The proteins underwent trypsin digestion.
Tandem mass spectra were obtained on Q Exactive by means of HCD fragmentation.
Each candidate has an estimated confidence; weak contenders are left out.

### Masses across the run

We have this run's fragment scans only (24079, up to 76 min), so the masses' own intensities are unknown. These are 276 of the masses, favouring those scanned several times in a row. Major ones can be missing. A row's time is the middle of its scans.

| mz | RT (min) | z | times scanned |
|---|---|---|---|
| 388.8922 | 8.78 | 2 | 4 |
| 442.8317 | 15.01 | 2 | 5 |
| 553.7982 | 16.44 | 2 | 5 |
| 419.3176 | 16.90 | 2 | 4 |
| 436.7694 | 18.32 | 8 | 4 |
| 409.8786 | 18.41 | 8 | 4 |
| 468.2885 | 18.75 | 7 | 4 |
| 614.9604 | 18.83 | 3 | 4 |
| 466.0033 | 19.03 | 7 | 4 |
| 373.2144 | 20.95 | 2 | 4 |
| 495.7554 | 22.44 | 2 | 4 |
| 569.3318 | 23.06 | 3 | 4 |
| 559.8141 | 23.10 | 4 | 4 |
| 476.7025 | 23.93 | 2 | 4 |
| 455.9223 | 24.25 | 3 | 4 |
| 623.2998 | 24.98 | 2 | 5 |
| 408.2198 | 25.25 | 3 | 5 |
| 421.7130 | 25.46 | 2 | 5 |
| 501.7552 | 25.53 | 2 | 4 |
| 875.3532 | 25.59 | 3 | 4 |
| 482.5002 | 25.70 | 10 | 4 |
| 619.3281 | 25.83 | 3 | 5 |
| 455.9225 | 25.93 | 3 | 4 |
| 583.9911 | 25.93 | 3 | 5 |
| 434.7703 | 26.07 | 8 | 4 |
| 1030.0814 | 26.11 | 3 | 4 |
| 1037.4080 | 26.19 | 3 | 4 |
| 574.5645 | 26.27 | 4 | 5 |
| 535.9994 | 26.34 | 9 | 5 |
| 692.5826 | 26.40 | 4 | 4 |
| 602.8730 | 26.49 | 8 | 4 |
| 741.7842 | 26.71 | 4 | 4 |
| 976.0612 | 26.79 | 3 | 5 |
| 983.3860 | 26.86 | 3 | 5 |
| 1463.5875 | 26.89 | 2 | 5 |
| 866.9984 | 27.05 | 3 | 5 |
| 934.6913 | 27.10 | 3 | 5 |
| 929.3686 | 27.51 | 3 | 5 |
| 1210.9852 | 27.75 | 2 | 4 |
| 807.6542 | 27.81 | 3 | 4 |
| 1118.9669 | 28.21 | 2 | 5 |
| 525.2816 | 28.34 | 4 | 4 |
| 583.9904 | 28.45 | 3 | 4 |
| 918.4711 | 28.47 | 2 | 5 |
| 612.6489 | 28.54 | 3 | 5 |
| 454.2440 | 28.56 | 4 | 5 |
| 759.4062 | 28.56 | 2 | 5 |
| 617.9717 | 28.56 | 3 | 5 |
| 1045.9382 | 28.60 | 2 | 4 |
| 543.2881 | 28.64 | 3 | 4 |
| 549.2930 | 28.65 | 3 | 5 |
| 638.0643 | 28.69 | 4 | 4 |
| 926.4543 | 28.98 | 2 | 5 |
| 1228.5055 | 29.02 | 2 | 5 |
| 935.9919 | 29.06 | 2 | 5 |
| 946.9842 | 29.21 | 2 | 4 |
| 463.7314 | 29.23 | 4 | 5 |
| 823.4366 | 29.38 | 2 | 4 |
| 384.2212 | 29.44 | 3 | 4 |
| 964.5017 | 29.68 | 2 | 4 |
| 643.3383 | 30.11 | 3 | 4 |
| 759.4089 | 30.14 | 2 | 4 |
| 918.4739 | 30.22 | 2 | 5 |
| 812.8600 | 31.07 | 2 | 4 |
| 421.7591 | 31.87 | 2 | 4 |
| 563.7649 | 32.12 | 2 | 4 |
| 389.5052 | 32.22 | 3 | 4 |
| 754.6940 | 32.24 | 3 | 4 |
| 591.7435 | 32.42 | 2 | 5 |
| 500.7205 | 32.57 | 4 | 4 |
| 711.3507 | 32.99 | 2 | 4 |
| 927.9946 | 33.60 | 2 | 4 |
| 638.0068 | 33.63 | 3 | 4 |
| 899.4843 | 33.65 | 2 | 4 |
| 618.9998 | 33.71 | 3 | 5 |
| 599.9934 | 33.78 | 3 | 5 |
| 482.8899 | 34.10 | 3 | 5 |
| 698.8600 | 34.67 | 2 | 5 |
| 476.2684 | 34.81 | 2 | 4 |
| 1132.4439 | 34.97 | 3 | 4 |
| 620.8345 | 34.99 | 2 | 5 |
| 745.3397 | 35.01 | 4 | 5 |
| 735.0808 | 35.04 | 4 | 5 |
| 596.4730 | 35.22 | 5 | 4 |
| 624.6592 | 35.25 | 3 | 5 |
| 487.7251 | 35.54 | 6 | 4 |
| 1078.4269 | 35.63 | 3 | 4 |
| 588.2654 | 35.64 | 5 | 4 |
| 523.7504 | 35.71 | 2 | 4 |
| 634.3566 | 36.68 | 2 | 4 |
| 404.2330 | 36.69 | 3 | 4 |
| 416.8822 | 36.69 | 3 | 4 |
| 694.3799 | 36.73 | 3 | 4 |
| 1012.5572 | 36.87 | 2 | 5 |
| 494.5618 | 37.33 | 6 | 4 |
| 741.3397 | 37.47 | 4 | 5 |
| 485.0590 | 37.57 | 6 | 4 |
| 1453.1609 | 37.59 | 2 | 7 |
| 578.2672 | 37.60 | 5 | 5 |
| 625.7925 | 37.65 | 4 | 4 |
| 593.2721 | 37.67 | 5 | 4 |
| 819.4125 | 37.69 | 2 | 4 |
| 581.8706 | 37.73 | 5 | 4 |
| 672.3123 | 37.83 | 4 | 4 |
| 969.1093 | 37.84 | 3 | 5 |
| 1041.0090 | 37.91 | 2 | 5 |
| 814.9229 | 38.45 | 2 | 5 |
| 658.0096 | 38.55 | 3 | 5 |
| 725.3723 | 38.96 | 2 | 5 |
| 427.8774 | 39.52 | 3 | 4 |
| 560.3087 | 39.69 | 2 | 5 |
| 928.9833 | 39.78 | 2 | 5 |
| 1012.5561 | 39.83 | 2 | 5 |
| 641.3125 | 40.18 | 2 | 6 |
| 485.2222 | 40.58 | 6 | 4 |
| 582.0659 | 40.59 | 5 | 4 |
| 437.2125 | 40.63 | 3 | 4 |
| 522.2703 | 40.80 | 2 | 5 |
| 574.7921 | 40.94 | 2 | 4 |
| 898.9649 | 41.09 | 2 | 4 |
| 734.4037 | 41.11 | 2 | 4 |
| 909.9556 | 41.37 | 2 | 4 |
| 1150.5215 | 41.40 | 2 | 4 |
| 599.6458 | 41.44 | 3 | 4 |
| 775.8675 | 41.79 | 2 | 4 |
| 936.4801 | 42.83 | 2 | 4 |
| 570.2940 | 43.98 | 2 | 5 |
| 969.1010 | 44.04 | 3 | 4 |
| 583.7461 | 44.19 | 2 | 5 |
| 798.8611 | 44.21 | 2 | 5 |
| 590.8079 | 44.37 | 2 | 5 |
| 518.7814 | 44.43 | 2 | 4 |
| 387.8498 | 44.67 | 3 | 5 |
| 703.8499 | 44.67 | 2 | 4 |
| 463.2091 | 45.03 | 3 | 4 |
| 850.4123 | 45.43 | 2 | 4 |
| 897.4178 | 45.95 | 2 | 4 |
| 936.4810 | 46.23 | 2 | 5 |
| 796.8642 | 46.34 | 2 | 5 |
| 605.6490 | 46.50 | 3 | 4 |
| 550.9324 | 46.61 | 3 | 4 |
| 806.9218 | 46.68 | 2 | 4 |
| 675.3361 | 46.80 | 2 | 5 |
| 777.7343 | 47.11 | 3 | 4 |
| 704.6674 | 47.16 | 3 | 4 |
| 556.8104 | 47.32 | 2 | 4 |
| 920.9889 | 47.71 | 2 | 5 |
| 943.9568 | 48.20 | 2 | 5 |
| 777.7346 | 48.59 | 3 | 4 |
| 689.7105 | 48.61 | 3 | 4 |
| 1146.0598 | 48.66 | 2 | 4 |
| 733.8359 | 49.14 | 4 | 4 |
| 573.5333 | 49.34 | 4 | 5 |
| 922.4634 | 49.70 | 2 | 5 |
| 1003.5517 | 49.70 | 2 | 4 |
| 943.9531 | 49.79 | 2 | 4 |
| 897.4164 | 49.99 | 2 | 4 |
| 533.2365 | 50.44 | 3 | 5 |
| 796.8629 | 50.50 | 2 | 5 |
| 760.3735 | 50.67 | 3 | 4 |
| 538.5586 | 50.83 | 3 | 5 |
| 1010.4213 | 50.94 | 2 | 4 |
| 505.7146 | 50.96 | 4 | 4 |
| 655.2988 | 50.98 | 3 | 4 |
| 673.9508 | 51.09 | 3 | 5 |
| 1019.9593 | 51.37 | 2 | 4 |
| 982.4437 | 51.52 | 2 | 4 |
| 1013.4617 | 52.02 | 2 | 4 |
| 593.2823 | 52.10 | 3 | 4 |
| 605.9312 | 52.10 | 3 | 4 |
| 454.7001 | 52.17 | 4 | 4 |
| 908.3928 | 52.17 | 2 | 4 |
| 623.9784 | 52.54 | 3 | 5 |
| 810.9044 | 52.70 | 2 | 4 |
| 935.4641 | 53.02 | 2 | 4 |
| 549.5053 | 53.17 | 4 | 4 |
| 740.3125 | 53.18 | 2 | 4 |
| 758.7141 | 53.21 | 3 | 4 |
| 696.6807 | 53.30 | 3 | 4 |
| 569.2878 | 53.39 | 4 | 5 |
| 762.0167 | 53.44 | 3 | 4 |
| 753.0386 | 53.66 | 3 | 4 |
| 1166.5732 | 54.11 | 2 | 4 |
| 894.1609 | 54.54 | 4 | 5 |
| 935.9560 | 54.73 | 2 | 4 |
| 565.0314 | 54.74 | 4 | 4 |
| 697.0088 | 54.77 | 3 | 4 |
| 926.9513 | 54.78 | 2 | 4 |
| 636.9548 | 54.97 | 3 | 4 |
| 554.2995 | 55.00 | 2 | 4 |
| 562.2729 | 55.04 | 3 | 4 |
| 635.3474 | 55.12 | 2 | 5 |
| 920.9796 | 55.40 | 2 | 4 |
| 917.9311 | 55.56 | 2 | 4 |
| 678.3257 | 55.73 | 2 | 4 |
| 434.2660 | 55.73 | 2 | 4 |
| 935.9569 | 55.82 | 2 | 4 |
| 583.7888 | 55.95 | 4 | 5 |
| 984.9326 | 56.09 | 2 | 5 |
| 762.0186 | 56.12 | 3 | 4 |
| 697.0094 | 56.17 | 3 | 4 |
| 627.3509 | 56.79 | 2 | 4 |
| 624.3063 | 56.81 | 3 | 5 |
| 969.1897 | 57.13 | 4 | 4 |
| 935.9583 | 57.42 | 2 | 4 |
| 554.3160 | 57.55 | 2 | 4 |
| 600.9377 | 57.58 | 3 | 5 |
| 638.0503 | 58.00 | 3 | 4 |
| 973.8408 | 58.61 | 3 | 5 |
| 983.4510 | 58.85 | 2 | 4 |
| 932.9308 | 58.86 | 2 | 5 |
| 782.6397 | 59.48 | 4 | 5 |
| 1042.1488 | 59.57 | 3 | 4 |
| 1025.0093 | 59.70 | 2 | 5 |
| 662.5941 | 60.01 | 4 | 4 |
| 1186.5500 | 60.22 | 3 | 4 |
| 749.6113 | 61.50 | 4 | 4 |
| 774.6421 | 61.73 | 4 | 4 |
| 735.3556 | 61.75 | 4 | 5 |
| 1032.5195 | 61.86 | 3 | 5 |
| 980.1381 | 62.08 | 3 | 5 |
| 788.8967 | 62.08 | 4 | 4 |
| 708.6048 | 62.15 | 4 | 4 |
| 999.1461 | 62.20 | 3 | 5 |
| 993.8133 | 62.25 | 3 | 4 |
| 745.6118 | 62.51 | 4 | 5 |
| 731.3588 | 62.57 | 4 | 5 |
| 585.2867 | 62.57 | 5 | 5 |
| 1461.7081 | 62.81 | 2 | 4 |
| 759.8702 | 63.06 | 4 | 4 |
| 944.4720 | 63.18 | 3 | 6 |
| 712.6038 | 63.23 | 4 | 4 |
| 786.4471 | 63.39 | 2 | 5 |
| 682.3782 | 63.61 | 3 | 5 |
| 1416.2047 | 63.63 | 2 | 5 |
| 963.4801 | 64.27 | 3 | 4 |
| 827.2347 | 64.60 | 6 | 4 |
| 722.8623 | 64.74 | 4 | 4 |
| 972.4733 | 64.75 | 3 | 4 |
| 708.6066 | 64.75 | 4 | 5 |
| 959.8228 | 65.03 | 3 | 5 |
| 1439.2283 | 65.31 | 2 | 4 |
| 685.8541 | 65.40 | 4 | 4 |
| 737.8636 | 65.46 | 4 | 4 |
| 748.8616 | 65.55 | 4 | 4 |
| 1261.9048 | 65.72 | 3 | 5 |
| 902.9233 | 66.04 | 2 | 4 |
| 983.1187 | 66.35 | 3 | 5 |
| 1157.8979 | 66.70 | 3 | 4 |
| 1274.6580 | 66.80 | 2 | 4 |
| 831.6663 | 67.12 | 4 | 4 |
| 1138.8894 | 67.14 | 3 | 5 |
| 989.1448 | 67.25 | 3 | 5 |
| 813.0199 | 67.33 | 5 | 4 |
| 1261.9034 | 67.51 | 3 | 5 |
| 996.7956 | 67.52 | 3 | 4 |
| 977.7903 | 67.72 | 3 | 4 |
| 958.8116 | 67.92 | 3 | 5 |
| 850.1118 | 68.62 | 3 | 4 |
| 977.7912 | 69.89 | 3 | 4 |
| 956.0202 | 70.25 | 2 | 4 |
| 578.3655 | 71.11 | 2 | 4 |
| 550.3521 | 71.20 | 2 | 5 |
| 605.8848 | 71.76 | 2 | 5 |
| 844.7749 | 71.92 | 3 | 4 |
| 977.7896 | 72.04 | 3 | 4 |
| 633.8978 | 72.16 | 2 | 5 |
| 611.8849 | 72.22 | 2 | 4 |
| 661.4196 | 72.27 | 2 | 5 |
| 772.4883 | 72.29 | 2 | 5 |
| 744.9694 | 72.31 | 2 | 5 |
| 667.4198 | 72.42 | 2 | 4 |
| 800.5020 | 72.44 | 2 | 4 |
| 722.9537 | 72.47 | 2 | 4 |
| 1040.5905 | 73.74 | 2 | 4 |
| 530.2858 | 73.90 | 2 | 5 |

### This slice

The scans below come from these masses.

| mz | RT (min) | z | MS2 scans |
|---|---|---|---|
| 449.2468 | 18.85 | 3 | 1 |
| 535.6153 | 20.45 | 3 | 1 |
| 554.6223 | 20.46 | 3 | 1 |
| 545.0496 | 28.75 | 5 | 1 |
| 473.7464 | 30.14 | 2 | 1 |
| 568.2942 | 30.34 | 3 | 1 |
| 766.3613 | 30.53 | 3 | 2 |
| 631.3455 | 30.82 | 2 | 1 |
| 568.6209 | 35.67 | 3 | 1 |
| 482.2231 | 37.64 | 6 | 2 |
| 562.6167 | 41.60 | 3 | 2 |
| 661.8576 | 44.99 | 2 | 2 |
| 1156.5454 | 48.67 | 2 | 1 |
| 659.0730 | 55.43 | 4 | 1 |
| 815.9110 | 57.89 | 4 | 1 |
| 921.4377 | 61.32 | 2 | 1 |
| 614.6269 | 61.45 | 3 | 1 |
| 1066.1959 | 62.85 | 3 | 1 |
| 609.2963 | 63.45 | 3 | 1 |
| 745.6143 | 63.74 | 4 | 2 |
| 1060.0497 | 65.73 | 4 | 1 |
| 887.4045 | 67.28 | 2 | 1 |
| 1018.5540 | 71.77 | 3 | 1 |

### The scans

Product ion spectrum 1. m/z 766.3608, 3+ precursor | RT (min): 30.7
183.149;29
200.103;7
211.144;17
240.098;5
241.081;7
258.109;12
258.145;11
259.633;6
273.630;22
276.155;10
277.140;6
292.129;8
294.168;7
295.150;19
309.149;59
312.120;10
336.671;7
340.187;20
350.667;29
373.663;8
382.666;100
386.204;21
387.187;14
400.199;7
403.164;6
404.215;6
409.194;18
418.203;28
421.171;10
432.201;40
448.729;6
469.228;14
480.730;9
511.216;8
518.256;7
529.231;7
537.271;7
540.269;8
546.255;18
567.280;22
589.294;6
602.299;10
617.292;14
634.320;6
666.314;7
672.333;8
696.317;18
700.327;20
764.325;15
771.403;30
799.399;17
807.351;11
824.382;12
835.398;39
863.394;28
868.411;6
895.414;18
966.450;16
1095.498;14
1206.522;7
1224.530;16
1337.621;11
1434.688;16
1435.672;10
Annotation: internal PL-CO (183.149), internal AQ (200.103), internal PL (211.144), internal QE-H2O (240.098), internal QE (258.109), y2-H2O (258.145), b4 2+ (273.630), y2 (276.155), b2-NH3 (277.140), internal YQ (292.129), b2 (294.168), b5 2+ (309.149), internal PLE (340.187), b6-H2O 2+ (373.663), b6 2+ (382.666), y3-H2O (386.204), y3-NH3 (387.187), internal QEY-H2O (403.164), y3 (404.215), b3 (409.194), internal QEY (421.171), b7 2+ (432.201), internal PLEE (469.228), b8 2+ (480.730), a4 (518.256), b4-NH3 (529.231), b9 2+ (537.271), internal PLEEA (540.269), b4 (546.255), y4 (567.280), a5 (589.294), b5 (617.292), b11 2+ (666.314), y5 (696.317), b6-CH4SO (700.327), b6 (764.325), b7-CH4SO (799.399), y6-NH3 (807.351), y6 (824.382), a7 (835.398), b7 (863.394), y7 (895.414), y8 (966.450), y9 (1095.498), y10-H2O (1206.522), y10 (1224.530), y11 (1337.621), y12 (1434.688)
What it could be: {"HRDHAM[Oxidation]VPLEEAAQEYQEK": 0.99}

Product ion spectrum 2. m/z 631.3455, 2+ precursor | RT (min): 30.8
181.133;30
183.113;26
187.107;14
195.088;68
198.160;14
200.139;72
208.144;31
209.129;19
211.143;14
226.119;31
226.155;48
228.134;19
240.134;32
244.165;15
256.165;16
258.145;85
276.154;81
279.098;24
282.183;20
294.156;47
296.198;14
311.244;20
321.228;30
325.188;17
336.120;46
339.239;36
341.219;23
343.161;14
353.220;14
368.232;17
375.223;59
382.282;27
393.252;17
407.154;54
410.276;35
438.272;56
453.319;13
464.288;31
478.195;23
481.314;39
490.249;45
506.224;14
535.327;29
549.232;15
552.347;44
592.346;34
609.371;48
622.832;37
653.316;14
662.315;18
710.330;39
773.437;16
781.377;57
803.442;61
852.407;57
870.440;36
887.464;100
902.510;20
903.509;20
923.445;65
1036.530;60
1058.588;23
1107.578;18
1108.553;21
Annotation: a2 (198.160), b2-H2O (208.144), b2-NH3 (209.129), b2 (226.155), internal ALA (256.165), y2-H2O (258.145), y2 (276.154), internal YD (279.098), a3 (311.244), b3-H2O (321.228), internal GYD (336.120), b3 (339.239), y3 (375.223), a4 (382.282), b4-NH3 (393.252), internal AGYD (407.154), b4 (410.276), a5 (453.319), b5-NH3 (464.288), b5 (481.314), y4 (490.249), b6-NH3 (535.327), b6 (552.347), b7-NH3 (592.346), b7 (609.371), precursor-NH3 2+ (622.832), y5 (653.316), y6 (710.330), y7 (781.377), y8 (852.407), b9-NH3 (870.440), b9 (887.464), y9 (923.445), y10 (1036.530), y11 (1107.578)
What it could be: {"[Delta:H(2)C(2)]-KALAAAGYDVEK": 0.90}

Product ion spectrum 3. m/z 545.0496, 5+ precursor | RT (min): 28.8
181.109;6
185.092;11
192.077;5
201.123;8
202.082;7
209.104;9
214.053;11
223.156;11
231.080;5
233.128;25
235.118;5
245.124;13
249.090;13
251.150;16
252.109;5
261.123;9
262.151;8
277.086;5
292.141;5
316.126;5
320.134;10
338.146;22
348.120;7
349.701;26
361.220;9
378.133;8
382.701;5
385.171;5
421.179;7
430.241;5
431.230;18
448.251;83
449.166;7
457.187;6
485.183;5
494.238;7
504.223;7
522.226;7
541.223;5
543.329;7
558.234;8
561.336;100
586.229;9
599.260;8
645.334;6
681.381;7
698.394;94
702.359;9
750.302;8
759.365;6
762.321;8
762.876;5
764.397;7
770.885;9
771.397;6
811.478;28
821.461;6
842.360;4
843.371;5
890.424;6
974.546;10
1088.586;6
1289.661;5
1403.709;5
Annotation: internal AH-CO (181.109), b2-CH4SO (185.092), internal LS (201.123), internal NS (202.082), internal AH (209.104), internal LH-CO (223.156), b2-H2O (231.080), internal PY-CO (233.128), internal HP (235.118), y2-NH3 (245.124), b2 (249.090), internal LH (251.150), internal HN (252.109), internal PY (261.123), y2 (262.151), internal M[Oxidation]E (277.086), internal NSN (316.126), internal EAH-H2O (320.134), internal EAH (338.146), internal M[Oxidation]EA (348.120), y6 2+ (349.701), y3 (361.220), b3 (378.133), b4-CH4SO (385.171), y4-H2O (430.241), y4-NH3 (431.230), y4 (448.251), b4 (449.166), internal M[Oxidation]EAH (485.183), y5-H2O (543.329), a5 (558.234), y5 (561.336), b5 (586.229), y11 2+ (645.334), y6 (698.394), y12 2+ (702.359), y13 2+ (770.885), y7 (811.478), y8 (974.546), y9 (1088.586), y11 (1289.661), y12 (1403.709)
What it could be: {"TM[Oxidation]EAHPYSTM[Oxidation]HNSNNYLHLSVSR": 0.99}

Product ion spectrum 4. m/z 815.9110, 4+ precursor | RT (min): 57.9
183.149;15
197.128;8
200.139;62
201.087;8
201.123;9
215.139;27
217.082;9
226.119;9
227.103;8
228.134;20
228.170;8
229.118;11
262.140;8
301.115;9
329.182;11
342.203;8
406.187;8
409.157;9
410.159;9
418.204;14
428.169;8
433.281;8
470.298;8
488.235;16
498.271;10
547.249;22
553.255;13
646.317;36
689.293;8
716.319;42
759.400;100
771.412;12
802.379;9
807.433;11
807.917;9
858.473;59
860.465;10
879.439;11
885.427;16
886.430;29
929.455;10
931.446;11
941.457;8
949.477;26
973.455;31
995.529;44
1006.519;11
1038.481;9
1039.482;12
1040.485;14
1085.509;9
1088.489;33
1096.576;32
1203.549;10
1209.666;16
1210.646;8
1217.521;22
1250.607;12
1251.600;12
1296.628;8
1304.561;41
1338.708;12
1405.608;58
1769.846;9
Annotation: b2 (228.170), internal GDQ (301.115), internal VEI (342.203), y3 (418.204), b4 (470.298), y8 2+ (498.271), y4 (547.249), y5 (646.317), y6 (759.400), y7 (858.473), y15 2+ (885.427), b9 (929.455), y16 2+ (949.477), y8 (995.529), b11-H2O (1085.509), y9 (1096.576), y10 (1209.666), b12 (1250.607), b23 2+ (1251.600), y11 (1338.708), y15 (1769.846)
What it could be: {"KVEIAESGDSSFIKGDQMELTHVLVENER": 0.99}

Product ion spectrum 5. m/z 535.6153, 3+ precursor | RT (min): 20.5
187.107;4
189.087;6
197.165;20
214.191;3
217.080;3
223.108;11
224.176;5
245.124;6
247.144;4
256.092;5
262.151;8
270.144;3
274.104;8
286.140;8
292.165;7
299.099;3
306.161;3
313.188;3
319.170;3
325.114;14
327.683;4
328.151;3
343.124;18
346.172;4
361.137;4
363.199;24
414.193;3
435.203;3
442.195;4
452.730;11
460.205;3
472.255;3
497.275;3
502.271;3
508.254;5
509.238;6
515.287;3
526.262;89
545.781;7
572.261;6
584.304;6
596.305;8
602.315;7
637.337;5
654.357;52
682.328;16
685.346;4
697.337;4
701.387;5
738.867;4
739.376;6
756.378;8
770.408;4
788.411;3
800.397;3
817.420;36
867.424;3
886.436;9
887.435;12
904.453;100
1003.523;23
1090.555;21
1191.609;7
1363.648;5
Annotation: internal SV (187.107), internal TS (189.087), a2 (214.191), internal DT (217.080), b2-H2O (224.176), y2-NH3 (245.124), internal GDT-H2O (256.092), y2 (262.151), internal GDT (274.104), internal IGD (286.140), internal YK (292.165), y5-NH3 2+ (319.170), y5 2+ (327.683), y3-NH3 (346.172), internal GDTS (361.137), y3 (363.199), y7 2+ (452.730), b5-H2O (497.275), y4-H2O (508.254), y4-NH3 (509.238), b5 (515.287), y4 (526.262), y9 2+ (545.781), b6-H2O (584.304), y10 2+ (596.305), b6 (602.315), y5-NH3 (637.337), y5 (654.357), y12 2+ (682.328), b7 (701.387), y13 2+ (738.867), b8-H2O (770.408), b8 (788.411), y6-NH3 (800.397), y6 (817.420), y7-H2O (886.436), y7 (904.453), y8 (1003.523), y9 (1090.555), y10 (1191.609), y12 (1363.648)
What it could be: {"KIGDTSVSYKYTSR": 0.99}
Another precursor seems to contribute: LAQALHEMR/2 at m/z 534.79, with y2 (306.161), b3 (313.188), y3 (435.203), y4 (572.261), y5 (685.346), y6 (756.378)

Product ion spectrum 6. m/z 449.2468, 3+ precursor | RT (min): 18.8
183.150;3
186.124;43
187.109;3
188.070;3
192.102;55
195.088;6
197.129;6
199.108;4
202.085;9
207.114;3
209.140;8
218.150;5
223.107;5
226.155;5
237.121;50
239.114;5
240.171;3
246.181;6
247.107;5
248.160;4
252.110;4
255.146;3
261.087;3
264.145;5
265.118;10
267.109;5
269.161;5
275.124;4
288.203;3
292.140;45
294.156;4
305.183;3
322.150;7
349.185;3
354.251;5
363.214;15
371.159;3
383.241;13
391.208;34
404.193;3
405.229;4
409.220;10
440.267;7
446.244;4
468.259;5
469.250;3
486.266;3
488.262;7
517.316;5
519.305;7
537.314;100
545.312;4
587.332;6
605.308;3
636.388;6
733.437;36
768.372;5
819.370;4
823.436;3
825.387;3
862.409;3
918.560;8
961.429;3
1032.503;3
Annotation: a2 (237.121), y2 (246.181), b2-H2O (247.107), b2 (265.118), y5 2+ (269.161), internal PGH (292.140), internal GHV (294.156), internal YGK (349.185), y3 (383.241), internal VPGH (391.208), y4 (440.267), internal YGKP (446.244), internal PVPGH (488.262), y5 (537.314), internal PVPGHV (587.332), y6 (636.388), y7 (733.437), y9 (918.560)
What it could be: {"YTYGKPVPGHVK": 0.99}

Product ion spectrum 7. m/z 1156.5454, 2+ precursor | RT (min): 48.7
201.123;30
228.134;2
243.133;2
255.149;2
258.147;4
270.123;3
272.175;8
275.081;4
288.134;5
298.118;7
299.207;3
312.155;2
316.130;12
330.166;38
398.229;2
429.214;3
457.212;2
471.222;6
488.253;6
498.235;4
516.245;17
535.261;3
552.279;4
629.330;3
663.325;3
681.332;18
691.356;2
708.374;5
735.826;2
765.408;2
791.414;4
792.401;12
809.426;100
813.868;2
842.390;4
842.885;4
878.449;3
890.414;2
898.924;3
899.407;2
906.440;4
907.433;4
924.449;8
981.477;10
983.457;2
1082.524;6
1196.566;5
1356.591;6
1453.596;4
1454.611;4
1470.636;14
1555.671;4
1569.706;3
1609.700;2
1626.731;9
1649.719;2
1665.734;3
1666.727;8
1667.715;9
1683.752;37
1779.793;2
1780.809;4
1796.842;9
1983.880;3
Annotation: b2 (201.123), internal IGG (228.134), y2-NH3 (258.147), b3-H2O (312.155), b3 (330.166), internal LEW (429.214), b4-H2O (498.235), b4 (516.245), y4-NH3 (535.261), y4 (552.279), b5 (629.330), y14 2+ (813.868), y15 2+ (842.390), y15 2+ 13C (842.885), y16-NH3 2+ (890.414), y16 2+ (898.924), y17-NH3 2+ (983.457), y13 (1569.706), y14-NH3 (1609.700), y14 (1626.731), y15-H2O (1665.734), y15-NH3 (1666.727), y15 (1683.752), y16-NH3 (1779.793), y16-NH3 13C (1780.809), y16 (1796.842)
What it could be: {"SLEWIGGINPNNDITNYNQK and a sodium ion in place of a proton (+21.982 Da), position not fixed by the fragments": 0.40}

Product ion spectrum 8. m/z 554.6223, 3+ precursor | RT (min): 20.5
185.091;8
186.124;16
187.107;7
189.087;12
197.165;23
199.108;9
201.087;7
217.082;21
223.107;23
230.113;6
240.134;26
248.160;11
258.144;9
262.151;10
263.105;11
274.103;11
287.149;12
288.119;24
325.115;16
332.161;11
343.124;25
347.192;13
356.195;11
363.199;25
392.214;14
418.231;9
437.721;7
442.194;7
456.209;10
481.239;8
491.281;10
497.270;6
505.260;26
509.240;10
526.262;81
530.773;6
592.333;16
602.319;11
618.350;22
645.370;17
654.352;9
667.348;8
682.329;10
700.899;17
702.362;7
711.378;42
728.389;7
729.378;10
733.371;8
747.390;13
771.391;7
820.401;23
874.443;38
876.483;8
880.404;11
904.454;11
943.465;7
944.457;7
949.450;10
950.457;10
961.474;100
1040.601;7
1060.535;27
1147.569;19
Compared with scan 5, this peptide measures about 57.02 Da heavier. Recurring here: that scan's b6, y2, y3 and y4. Moved by the same mass, divided by the ion's charge: that scan's y5 to 711.378, y5 2+ to 356.195, y6 to 874.443, y7 to 961.474, y7 2+ to 481.239.
Annotation: internal SV (187.107), internal TS (189.087), b4-NH3 2+ (199.108), internal DT (217.082), b5 2+ (258.144), y2 (262.151), internal GDT (274.103), y5-H2O 2+ (347.192), y5 2+ (356.195), y3 (363.199), y6 2+ (437.721), y7 2+ (481.239), b5-H2O (497.270), y4-NH3 (509.240), y4 (526.262), y8 2+ (530.773), b6 (602.319), y11 2+ (682.329), y5 (711.378), b8-NH3 (771.391), y6 (874.443), y7-H2O (943.465), y7-NH3 (944.457), y7 (961.474), y8 (1060.535), y9 (1147.569)
What it could be: {"KIGDTSVSYK[Carbamidomethyl]YTSR": 0.90}

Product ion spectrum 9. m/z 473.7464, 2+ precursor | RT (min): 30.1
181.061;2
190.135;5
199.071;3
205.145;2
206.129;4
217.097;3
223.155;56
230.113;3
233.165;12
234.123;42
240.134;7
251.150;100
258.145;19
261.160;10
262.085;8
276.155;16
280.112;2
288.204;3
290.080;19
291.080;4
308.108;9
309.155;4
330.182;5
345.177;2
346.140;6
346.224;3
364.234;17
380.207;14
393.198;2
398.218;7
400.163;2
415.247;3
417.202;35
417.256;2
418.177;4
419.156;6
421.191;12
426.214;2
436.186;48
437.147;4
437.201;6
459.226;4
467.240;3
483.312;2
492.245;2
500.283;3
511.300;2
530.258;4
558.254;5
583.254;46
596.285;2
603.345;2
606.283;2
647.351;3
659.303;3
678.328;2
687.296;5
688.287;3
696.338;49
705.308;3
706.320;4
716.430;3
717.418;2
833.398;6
Annotation: a2 (223.155), internal LF-CO (233.165), b2 (251.150), y2-H2O (258.145), internal LF (261.160), internal C[Carbamidomethyl]E-CO (262.085), y2 (276.155), internal FC[Carbamidomethyl]-CO (280.112), internal C[Carbamidomethyl]E (290.080), internal FC[Carbamidomethyl] (308.108), b3-H2O (346.224), b3 (364.234), internal HLF (398.218), y6 2+ (417.202), y3-H2O (418.177), y3-NH3 (419.156), internal LFC[Carbamidomethyl] (421.191), y3 (436.186), internal FC[Carbamidomethyl]E (437.147), b4 (511.300), y4 (583.254), y5-H2O (678.328), y5 (696.338), y6 (833.398)
What it could be: {"LHLFC[Carbamidomethyl]EK": 0.99}

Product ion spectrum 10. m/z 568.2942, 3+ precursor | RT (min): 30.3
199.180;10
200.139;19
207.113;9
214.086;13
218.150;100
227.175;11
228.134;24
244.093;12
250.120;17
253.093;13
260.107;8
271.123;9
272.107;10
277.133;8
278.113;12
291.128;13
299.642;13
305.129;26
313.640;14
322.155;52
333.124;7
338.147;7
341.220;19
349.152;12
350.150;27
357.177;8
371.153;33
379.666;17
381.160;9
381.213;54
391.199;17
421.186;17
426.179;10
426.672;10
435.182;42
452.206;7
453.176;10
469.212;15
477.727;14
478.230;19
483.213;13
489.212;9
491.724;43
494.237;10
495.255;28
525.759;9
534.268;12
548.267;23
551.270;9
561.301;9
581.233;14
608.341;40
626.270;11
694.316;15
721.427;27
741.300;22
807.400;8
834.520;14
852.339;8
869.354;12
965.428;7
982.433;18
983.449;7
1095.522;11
Annotation: internal LL-CO (199.180), y2-H2O (200.139), y2 (218.150), internal LL (227.175), internal LN (228.134), internal DQ (244.093), internal NY-CO (250.120), internal HD (253.093), b2-H2O (271.123), b2-NH3 (272.107), internal NY (278.113), b5-NH3 2+ (305.129), b5 2+ (313.640), internal AEH (338.147), internal LLN (341.220), internal NYA (349.152), internal DQL (357.177), b6 2+ (371.153), y3 (381.213), internal LNY (391.199), b7-H2O 2+ (426.179), b7-NH3 2+ (426.672), b7 2+ (435.182), internal AEHD (453.176), y4-NH3 (478.230), b8-NH3 2+ (483.213), b4 (489.212), b8 2+ (491.724), internal HDQL (494.237), y4 (495.255), b9 2+ (548.267), y5 (608.341), b5 (626.270), y6 (721.427), b6 (741.300), b7-NH3 (852.339), b7 (869.354), b8 (982.433), b9 (1095.522)
What it could be: {"C[Carbamidomethyl]KAEHDQLLLNYAK": 0.99}

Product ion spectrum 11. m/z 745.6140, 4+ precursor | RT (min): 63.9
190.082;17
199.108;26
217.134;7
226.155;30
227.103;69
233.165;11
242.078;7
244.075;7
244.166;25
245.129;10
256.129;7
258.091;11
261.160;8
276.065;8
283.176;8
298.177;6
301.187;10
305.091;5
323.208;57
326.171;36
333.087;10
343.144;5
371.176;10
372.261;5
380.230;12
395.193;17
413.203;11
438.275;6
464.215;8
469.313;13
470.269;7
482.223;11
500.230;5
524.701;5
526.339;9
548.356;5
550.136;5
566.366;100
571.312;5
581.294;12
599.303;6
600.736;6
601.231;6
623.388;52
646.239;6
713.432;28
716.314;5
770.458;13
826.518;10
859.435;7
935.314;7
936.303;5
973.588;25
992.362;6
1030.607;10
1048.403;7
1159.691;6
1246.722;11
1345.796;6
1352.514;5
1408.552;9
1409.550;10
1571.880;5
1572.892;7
Annotation: y2-H2O (226.155), y2 (244.166), internal TVP (298.177), a2 (305.091), internal PPK (323.208), internal VPE (326.171), b2 (333.087), internal PC[Carbamidomethyl]I (371.176), y3 (372.261), internal PEVS (413.203), y4 (469.313), b8 2+ (524.701), b4 (550.136), y5 (566.366), internal PEVSSV (599.303), b10-H2O 2+ (646.239), y6 (713.432), y7 (826.518), b7 (935.314), y8 (973.588), b8 (1048.403), y10 (1159.691), y11 (1246.722), y12 (1345.796), b11 (1408.552), b11 13C (1409.550), y14 (1571.880), y14 13C (1572.892)
What it could be: {"[Carbamidomethyl]-DC[Carbamidomethyl]GC[Carbamidomethyl]KPC[Carbamidomethyl]IC[Carbamidomethyl]TVPEVSSVFIFPPKPK": 0.30, "DC[Carbamidomethyl]GC[Carbamidomethyl]K[Carbamidomethyl]PC[Carbamidomethyl]IC[Carbamidomethyl]TVPEVSSVFIFPPKPK": 0.30, "D[Carbamidomethyl]C[Carbamidomethyl]GC[Carbamidomethyl]KPC[Carbamidomethyl]IC[Carbamidomethyl]TVPEVSSVFIFPPKPK": 0.10}

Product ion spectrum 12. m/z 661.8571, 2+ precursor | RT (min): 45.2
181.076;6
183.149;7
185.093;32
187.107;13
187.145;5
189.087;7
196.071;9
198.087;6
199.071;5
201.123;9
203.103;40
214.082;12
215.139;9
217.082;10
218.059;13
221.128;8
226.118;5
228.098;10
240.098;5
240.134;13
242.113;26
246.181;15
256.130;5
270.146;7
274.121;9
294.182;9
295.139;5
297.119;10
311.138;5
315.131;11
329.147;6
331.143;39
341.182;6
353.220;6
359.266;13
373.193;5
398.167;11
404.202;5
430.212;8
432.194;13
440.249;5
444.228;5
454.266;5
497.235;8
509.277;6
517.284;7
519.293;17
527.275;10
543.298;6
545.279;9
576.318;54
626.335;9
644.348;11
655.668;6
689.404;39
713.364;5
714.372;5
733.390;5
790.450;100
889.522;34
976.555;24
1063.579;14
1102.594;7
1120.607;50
Annotation: b2-H2O (185.093), internal SV (187.107), internal TL-CO (187.145), internal VT (201.123), b2 (203.103), internal TL (215.139), internal GC[Carbamidomethyl] (218.059), b3-H2O (242.113), y2 (246.181), internal C[Carbamidomethyl]L (274.121), b4-H2O (329.147), internal LGC[Carbamidomethyl] (331.143), y3 (359.266), internal C[Carbamidomethyl]LV (373.193), internal GC[Carbamidomethyl]LV (430.212), internal TLGC[Carbamidomethyl] (432.194), internal LGC[Carbamidomethyl]L (444.228), y4 (519.293), y5 (576.318), y6 (689.404), y7 (790.450), y8 (889.522), y9 (976.555), y10 (1063.579), y11-H2O (1102.594), y11 (1120.607)
What it could be: {"TTGSSVTLGC[Carbamidomethyl]LVK": 0.99}

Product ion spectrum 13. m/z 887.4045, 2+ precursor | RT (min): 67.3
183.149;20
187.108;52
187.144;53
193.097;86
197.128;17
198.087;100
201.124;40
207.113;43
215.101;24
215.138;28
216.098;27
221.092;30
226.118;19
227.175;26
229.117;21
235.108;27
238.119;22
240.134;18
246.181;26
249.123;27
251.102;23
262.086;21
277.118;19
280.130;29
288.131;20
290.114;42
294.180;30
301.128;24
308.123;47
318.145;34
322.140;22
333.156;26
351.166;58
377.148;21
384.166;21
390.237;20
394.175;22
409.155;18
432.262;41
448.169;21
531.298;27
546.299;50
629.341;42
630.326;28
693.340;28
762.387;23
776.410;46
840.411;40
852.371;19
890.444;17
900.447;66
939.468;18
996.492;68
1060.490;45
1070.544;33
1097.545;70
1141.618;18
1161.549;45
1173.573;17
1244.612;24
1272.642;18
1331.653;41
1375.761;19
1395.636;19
Annotation: b3-H2O (198.087), b3 (216.098), y2 (246.181), y3 (432.262), y4 (546.299), y6 (840.411), y8 (1060.490), y9 (1161.549), y11 (1395.636)
What it could be: {"ASGYSFTGYYMNWVK": 0.60, "ASGYSFTGYFM[Oxidation]NWVK": 0.30}

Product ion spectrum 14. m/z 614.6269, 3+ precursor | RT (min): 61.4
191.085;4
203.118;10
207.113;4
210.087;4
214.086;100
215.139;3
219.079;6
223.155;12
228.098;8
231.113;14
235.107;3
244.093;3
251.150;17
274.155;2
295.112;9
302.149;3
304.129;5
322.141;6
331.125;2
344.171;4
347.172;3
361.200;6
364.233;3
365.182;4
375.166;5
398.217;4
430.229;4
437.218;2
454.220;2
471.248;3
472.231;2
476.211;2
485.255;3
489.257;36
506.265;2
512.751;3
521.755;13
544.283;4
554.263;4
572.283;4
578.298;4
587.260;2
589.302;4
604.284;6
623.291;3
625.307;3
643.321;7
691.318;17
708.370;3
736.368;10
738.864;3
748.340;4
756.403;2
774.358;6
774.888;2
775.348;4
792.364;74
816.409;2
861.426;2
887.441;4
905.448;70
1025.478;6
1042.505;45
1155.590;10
Annotation: internal SF-CO (207.113), internal LT (215.139), internal LH-CO (223.155), internal SF (235.107), internal DQ (244.093), internal LH (251.150), b2 (295.112), internal SSF-H2O (304.129), internal SSF (322.141), internal SDQ (331.125), y2-NH3 (344.171), y2 (361.200), internal LHL (364.233), internal FLH (398.217), y3-H2O (471.248), y3-NH3 (472.231), y3 (489.257), y8-H2O 2+ (512.751), y8 2+ (521.755), y9 2+ (578.298), y4-NH3 (587.260), y4 (604.284), y10-NH3 2+ (643.321), y5 (691.318), y12 2+ (738.864), y6-H2O (774.358), y6 (792.364), y7-H2O (887.441), y7 (905.448), y8-NH3 (1025.478), y8 (1042.505), y9 (1155.590)
What it could be: {"YMASSFLHLTSDQWR": 0.85}

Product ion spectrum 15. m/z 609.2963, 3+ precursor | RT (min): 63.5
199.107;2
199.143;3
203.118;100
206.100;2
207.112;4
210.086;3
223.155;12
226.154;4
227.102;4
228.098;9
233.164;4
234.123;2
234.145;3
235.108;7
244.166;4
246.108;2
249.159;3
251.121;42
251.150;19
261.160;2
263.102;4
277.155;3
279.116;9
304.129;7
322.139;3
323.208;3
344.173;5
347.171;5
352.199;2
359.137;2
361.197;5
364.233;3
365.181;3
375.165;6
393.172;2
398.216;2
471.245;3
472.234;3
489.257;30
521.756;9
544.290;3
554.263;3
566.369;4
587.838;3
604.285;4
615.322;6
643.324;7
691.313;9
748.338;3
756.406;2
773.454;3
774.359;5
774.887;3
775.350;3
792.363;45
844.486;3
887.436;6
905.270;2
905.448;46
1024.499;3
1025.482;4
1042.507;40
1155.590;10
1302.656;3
Annotation: internal SF-CO (207.112), internal LH-CO (223.155), internal ASS-H2O (228.098), internal FL-CO (233.164), internal SF (235.108), internal ASS (246.108), a2 (251.121), internal LH (251.150), internal FL (261.160), b2 (279.116), internal SSF-H2O (304.129), internal SSF (322.139), y2-NH3 (344.173), internal HLT (352.199), y2 (361.197), internal LHL (364.233), internal FLH (398.216), y3-H2O (471.245), y3-NH3 (472.234), y3 (489.257), y8 2+ (521.756), y4 (604.285), y10-NH3 2+ (643.324), y5 (691.313), y6-H2O (774.359), y6 (792.363), y7-H2O (887.436), y7 (905.448), y8-H2O (1024.499), y8-NH3 (1025.482), y8 (1042.507), y9 (1155.590), y10 (1302.656)
What it could be: {"FMASSFLHLTSDQWR": 0.99}

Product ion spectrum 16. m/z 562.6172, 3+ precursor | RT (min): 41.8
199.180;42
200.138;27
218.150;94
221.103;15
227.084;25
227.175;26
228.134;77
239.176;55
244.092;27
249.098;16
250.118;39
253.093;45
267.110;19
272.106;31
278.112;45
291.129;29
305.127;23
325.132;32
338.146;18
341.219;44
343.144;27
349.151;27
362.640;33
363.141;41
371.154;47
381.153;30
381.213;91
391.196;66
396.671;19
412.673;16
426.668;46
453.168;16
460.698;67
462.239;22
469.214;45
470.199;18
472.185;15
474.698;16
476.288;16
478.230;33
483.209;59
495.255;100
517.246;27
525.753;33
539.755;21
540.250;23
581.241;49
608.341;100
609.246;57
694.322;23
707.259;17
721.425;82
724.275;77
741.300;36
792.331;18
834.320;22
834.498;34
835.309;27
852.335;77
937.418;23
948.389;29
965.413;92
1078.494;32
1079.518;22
Against scan 10, this peptide measures about 17.03 Da lighter. Recurring here: that scan's y2, y3, y4, y5 and y6. Shifted by that mass, divided by the ion's charge: scan 10's b4 to 472.185, b5 to 609.246, b5 2+ to 305.127, b6 to 724.275, b6 2+ to 362.640.
Annotation: internal LL-CO (199.180), y2-H2O (200.138), y2 (218.150), internal LL (227.175), internal LN (228.134), internal DQ (244.092), internal EH-H2O (249.098), internal NY-CO (250.118), internal HD (253.093), internal EH (267.110), b2 (272.106), internal NY (278.112), b5 2+ (305.127), b3-H2O (325.132), internal AEH (338.146), internal LLN (341.219), b3 (343.144), internal NYA (349.151), b6 2+ (362.640), internal HDQ (381.153), y3 (381.213), internal LNY (391.196), b7 2+ (426.668), b4 (472.185), b8-NH3 2+ (474.698), y4-NH3 (478.230), b8 2+ (483.209), y4 (495.255), b9 2+ (539.755), y5 (608.341), b5 (609.246), y6 (721.425), b6 (724.275), b7-H2O (834.320), y7 (834.498), b7-NH3 (835.309), b7 (852.335), a8 (937.418), b8-NH3 (948.389), b8 (965.413), b9 (1078.494)
What it could be: {"C[Pyro-carbamidomethyl]KAEHDQLLLNYAK": 0.75}

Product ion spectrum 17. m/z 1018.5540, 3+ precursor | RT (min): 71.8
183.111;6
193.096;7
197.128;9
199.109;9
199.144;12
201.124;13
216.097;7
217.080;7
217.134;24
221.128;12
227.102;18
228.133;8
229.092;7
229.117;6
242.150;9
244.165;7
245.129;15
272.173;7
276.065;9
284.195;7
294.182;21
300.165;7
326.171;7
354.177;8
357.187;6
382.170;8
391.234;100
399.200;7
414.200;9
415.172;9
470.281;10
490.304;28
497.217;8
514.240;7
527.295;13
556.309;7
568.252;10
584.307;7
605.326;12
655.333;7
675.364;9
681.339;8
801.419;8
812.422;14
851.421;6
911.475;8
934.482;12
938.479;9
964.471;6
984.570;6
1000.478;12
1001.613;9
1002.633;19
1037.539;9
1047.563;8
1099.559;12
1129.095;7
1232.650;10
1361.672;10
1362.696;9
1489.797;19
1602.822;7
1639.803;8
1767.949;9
Annotation: internal GGN (229.092), b3 (284.195), y2 (294.182), y3 (391.234), internal WGGN (415.172), b4 (470.281), y4 (490.304), b5 (527.295), b6 (584.307), y5 (605.326), y12 2+ (681.339), b9-NH3 (851.421), b17 2+ (911.475), y8 (934.482), y9 (1047.563), y20 2+ (1129.095), y11 (1232.650), y12 (1361.672), y13 (1489.797)
What it could be: {"LGIWGGNVALDNLQIKENALSELDVPFK": 0.90}

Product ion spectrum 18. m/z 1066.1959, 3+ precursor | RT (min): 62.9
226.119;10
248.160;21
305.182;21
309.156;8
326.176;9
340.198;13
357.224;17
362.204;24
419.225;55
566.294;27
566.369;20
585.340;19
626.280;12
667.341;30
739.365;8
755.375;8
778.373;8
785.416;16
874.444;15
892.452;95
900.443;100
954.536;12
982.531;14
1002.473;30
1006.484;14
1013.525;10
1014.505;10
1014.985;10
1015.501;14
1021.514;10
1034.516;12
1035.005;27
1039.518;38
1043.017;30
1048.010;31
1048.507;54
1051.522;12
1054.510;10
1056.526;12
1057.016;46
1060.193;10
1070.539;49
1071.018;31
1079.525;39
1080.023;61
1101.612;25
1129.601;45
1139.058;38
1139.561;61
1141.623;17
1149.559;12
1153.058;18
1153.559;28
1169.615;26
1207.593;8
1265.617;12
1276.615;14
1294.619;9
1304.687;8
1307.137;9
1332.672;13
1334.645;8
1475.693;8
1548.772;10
Annotation: y2 (248.160), y3 (305.182), b3-NH3 (340.198), b3 (357.224), y4 (362.204), y5 (419.225), y6 (566.294), b5 (585.340), y7 (667.341), b7 (785.416), b8 (900.443), b9 (1013.525), b10 (1070.539), a11 (1141.623), b11 (1169.615), b22 2+ (1265.617), a12 (1304.687), b12 (1332.672)
What it could be: {"ISRVEAEDLGVYFC[Carbamidomethyl]SQSTH[Carbamidomethyl]VPPTFGGGTK": 0.35}

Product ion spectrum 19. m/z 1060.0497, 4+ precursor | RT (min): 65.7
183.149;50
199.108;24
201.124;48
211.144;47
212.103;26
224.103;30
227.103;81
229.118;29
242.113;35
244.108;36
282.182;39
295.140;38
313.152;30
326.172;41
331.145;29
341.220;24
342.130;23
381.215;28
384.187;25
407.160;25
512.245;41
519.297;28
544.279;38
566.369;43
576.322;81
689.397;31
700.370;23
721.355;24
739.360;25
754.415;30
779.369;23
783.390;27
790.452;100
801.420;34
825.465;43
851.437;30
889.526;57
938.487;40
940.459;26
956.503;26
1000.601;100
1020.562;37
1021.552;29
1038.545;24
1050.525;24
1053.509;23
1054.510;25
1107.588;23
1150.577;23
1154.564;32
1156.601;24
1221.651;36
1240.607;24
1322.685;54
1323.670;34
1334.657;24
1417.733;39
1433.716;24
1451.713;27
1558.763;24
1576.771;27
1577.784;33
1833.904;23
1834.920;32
Annotation: none
What it could be: no confident match

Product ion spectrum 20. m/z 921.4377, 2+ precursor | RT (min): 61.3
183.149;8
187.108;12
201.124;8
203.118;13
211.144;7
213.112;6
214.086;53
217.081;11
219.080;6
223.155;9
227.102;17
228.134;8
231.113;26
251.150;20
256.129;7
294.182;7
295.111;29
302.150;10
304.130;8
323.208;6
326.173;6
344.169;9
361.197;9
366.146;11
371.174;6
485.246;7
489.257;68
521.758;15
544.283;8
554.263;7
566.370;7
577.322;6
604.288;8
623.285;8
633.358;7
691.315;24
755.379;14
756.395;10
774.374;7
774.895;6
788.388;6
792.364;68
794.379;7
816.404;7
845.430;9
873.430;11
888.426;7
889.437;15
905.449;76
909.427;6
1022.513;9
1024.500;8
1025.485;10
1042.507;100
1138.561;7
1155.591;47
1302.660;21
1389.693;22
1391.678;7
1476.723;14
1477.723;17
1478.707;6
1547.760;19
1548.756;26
The same neutral mass as scan 14, at another charge and at about the same time. Shared peaks include scan 14's y3, y4, y5, y6, y7, y8, y8 2+ and y9.
Annotation: internal LH-CO (223.155), internal LH (251.150), b2 (295.111), y2-NH3 (344.169), y2 (361.197), b3 (366.146), y3 (489.257), y8 2+ (521.758), y4 (604.288), y5 (691.315), y6 (792.364), y7-NH3 (888.426), y7 (905.449), y8-H2O (1024.500), y8-NH3 (1025.485), y8 (1042.507), y9-NH3 (1138.561), y9 (1155.591), y10 (1302.660), y11 (1389.693), y12 (1476.723), y12 13C (1477.723), y13 (1547.760), y13 13C (1548.756)
What it could be: {"YMASSFLHLTSDQWR": 0.85}

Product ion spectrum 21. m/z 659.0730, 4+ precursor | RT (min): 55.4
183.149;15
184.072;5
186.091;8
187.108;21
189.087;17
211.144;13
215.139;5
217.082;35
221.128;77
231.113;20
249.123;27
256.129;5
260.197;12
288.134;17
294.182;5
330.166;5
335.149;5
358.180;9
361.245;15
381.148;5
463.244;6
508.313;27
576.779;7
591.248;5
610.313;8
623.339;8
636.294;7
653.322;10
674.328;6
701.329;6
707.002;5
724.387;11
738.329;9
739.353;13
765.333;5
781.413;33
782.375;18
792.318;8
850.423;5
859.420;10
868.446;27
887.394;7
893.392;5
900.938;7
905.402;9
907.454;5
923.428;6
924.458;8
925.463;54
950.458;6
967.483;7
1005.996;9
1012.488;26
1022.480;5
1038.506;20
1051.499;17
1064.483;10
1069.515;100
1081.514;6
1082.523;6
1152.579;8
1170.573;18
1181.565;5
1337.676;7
Annotation: none
What it could be: no confident match

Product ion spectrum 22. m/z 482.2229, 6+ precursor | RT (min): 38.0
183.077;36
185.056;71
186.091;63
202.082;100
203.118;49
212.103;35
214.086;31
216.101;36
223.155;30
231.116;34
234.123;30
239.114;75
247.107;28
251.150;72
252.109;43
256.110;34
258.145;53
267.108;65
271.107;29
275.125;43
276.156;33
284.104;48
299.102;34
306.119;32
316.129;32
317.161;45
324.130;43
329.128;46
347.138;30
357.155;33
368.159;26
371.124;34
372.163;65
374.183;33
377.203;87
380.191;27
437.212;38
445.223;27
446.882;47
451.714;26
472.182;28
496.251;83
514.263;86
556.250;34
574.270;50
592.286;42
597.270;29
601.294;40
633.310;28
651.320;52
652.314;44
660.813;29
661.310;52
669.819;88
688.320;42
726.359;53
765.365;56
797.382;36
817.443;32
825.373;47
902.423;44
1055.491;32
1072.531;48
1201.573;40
Annotation: none
What it could be: no reliable match

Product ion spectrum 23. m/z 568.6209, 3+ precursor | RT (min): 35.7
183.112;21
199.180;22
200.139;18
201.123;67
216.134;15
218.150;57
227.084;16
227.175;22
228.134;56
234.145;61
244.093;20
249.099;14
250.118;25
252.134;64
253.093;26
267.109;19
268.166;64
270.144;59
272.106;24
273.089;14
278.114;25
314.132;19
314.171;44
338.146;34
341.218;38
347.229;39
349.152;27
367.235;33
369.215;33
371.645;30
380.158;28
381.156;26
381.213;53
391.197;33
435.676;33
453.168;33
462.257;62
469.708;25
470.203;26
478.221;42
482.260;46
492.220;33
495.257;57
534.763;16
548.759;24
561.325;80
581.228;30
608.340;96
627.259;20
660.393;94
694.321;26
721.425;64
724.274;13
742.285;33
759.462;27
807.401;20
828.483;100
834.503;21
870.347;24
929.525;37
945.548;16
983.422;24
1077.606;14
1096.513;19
Annotation: none
What it could be: not identified

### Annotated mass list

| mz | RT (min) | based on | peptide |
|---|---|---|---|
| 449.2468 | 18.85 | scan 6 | YTYGKPVPGHVK |
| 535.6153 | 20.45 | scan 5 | KIGDTSVSYKYTSR |
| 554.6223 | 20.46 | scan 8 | KIGDTSVSYK[Carbamidomethyl]YTSR |
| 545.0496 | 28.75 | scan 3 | TM[Oxidation]EAHPYSTM[Oxidation]HNSNNYLHLSVSR |
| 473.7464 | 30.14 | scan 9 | LHLFC[Carbamidomethyl]EK |
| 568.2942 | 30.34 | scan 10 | C[Carbamidomethyl]KAEHDQLLLNYAK |
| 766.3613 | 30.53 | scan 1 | HRDHAM[Oxidation]VPLEEAAQEYQEK |
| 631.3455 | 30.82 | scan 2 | [Delta:H(2)C(2)]-KALAAAGYDVEK |
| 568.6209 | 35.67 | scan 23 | unlabelled |
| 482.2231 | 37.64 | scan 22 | unlabelled |
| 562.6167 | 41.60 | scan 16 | C[Pyro-carbamidomethyl]KAEHDQLLLNYAK (uncertain) |
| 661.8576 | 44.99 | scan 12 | TTGSSVTLGC[Carbamidomethyl]LVK |
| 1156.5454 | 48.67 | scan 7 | SLEWIGGINPNNDITNYNQK with a sodium ion in place of a proton (+21.982 Da); the site is not settled (only a guess) |
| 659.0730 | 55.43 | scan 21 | unlabelled |
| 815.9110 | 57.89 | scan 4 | KVEIAESGDSSFIKGDQMELTHVLVENER |
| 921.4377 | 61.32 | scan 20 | YMASSFLHLTSDQWR |
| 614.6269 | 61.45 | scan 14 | YMASSFLHLTSDQWR |
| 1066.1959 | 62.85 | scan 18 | ISRVEAEDLGVYFC[Carbamidomethyl]SQSTH[Carbamidomethyl]VPPTFGGGTK (only a guess) |
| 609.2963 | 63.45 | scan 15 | FMASSFLHLTSDQWR |
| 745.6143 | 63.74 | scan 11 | [Carbamidomethyl]-DC[Carbamidomethyl]GC[Carbamidomethyl]KPC[Carbamidomethyl]IC[Carbamidomethyl]TVPEVSSVFIFPPKPK (only a guess) |
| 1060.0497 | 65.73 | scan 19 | unlabelled |
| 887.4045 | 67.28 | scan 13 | ASGYSFTGYYMNWVK (uncertain) |
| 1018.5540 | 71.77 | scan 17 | LGIWGGNVALDNLQIKENALSELDVPFK |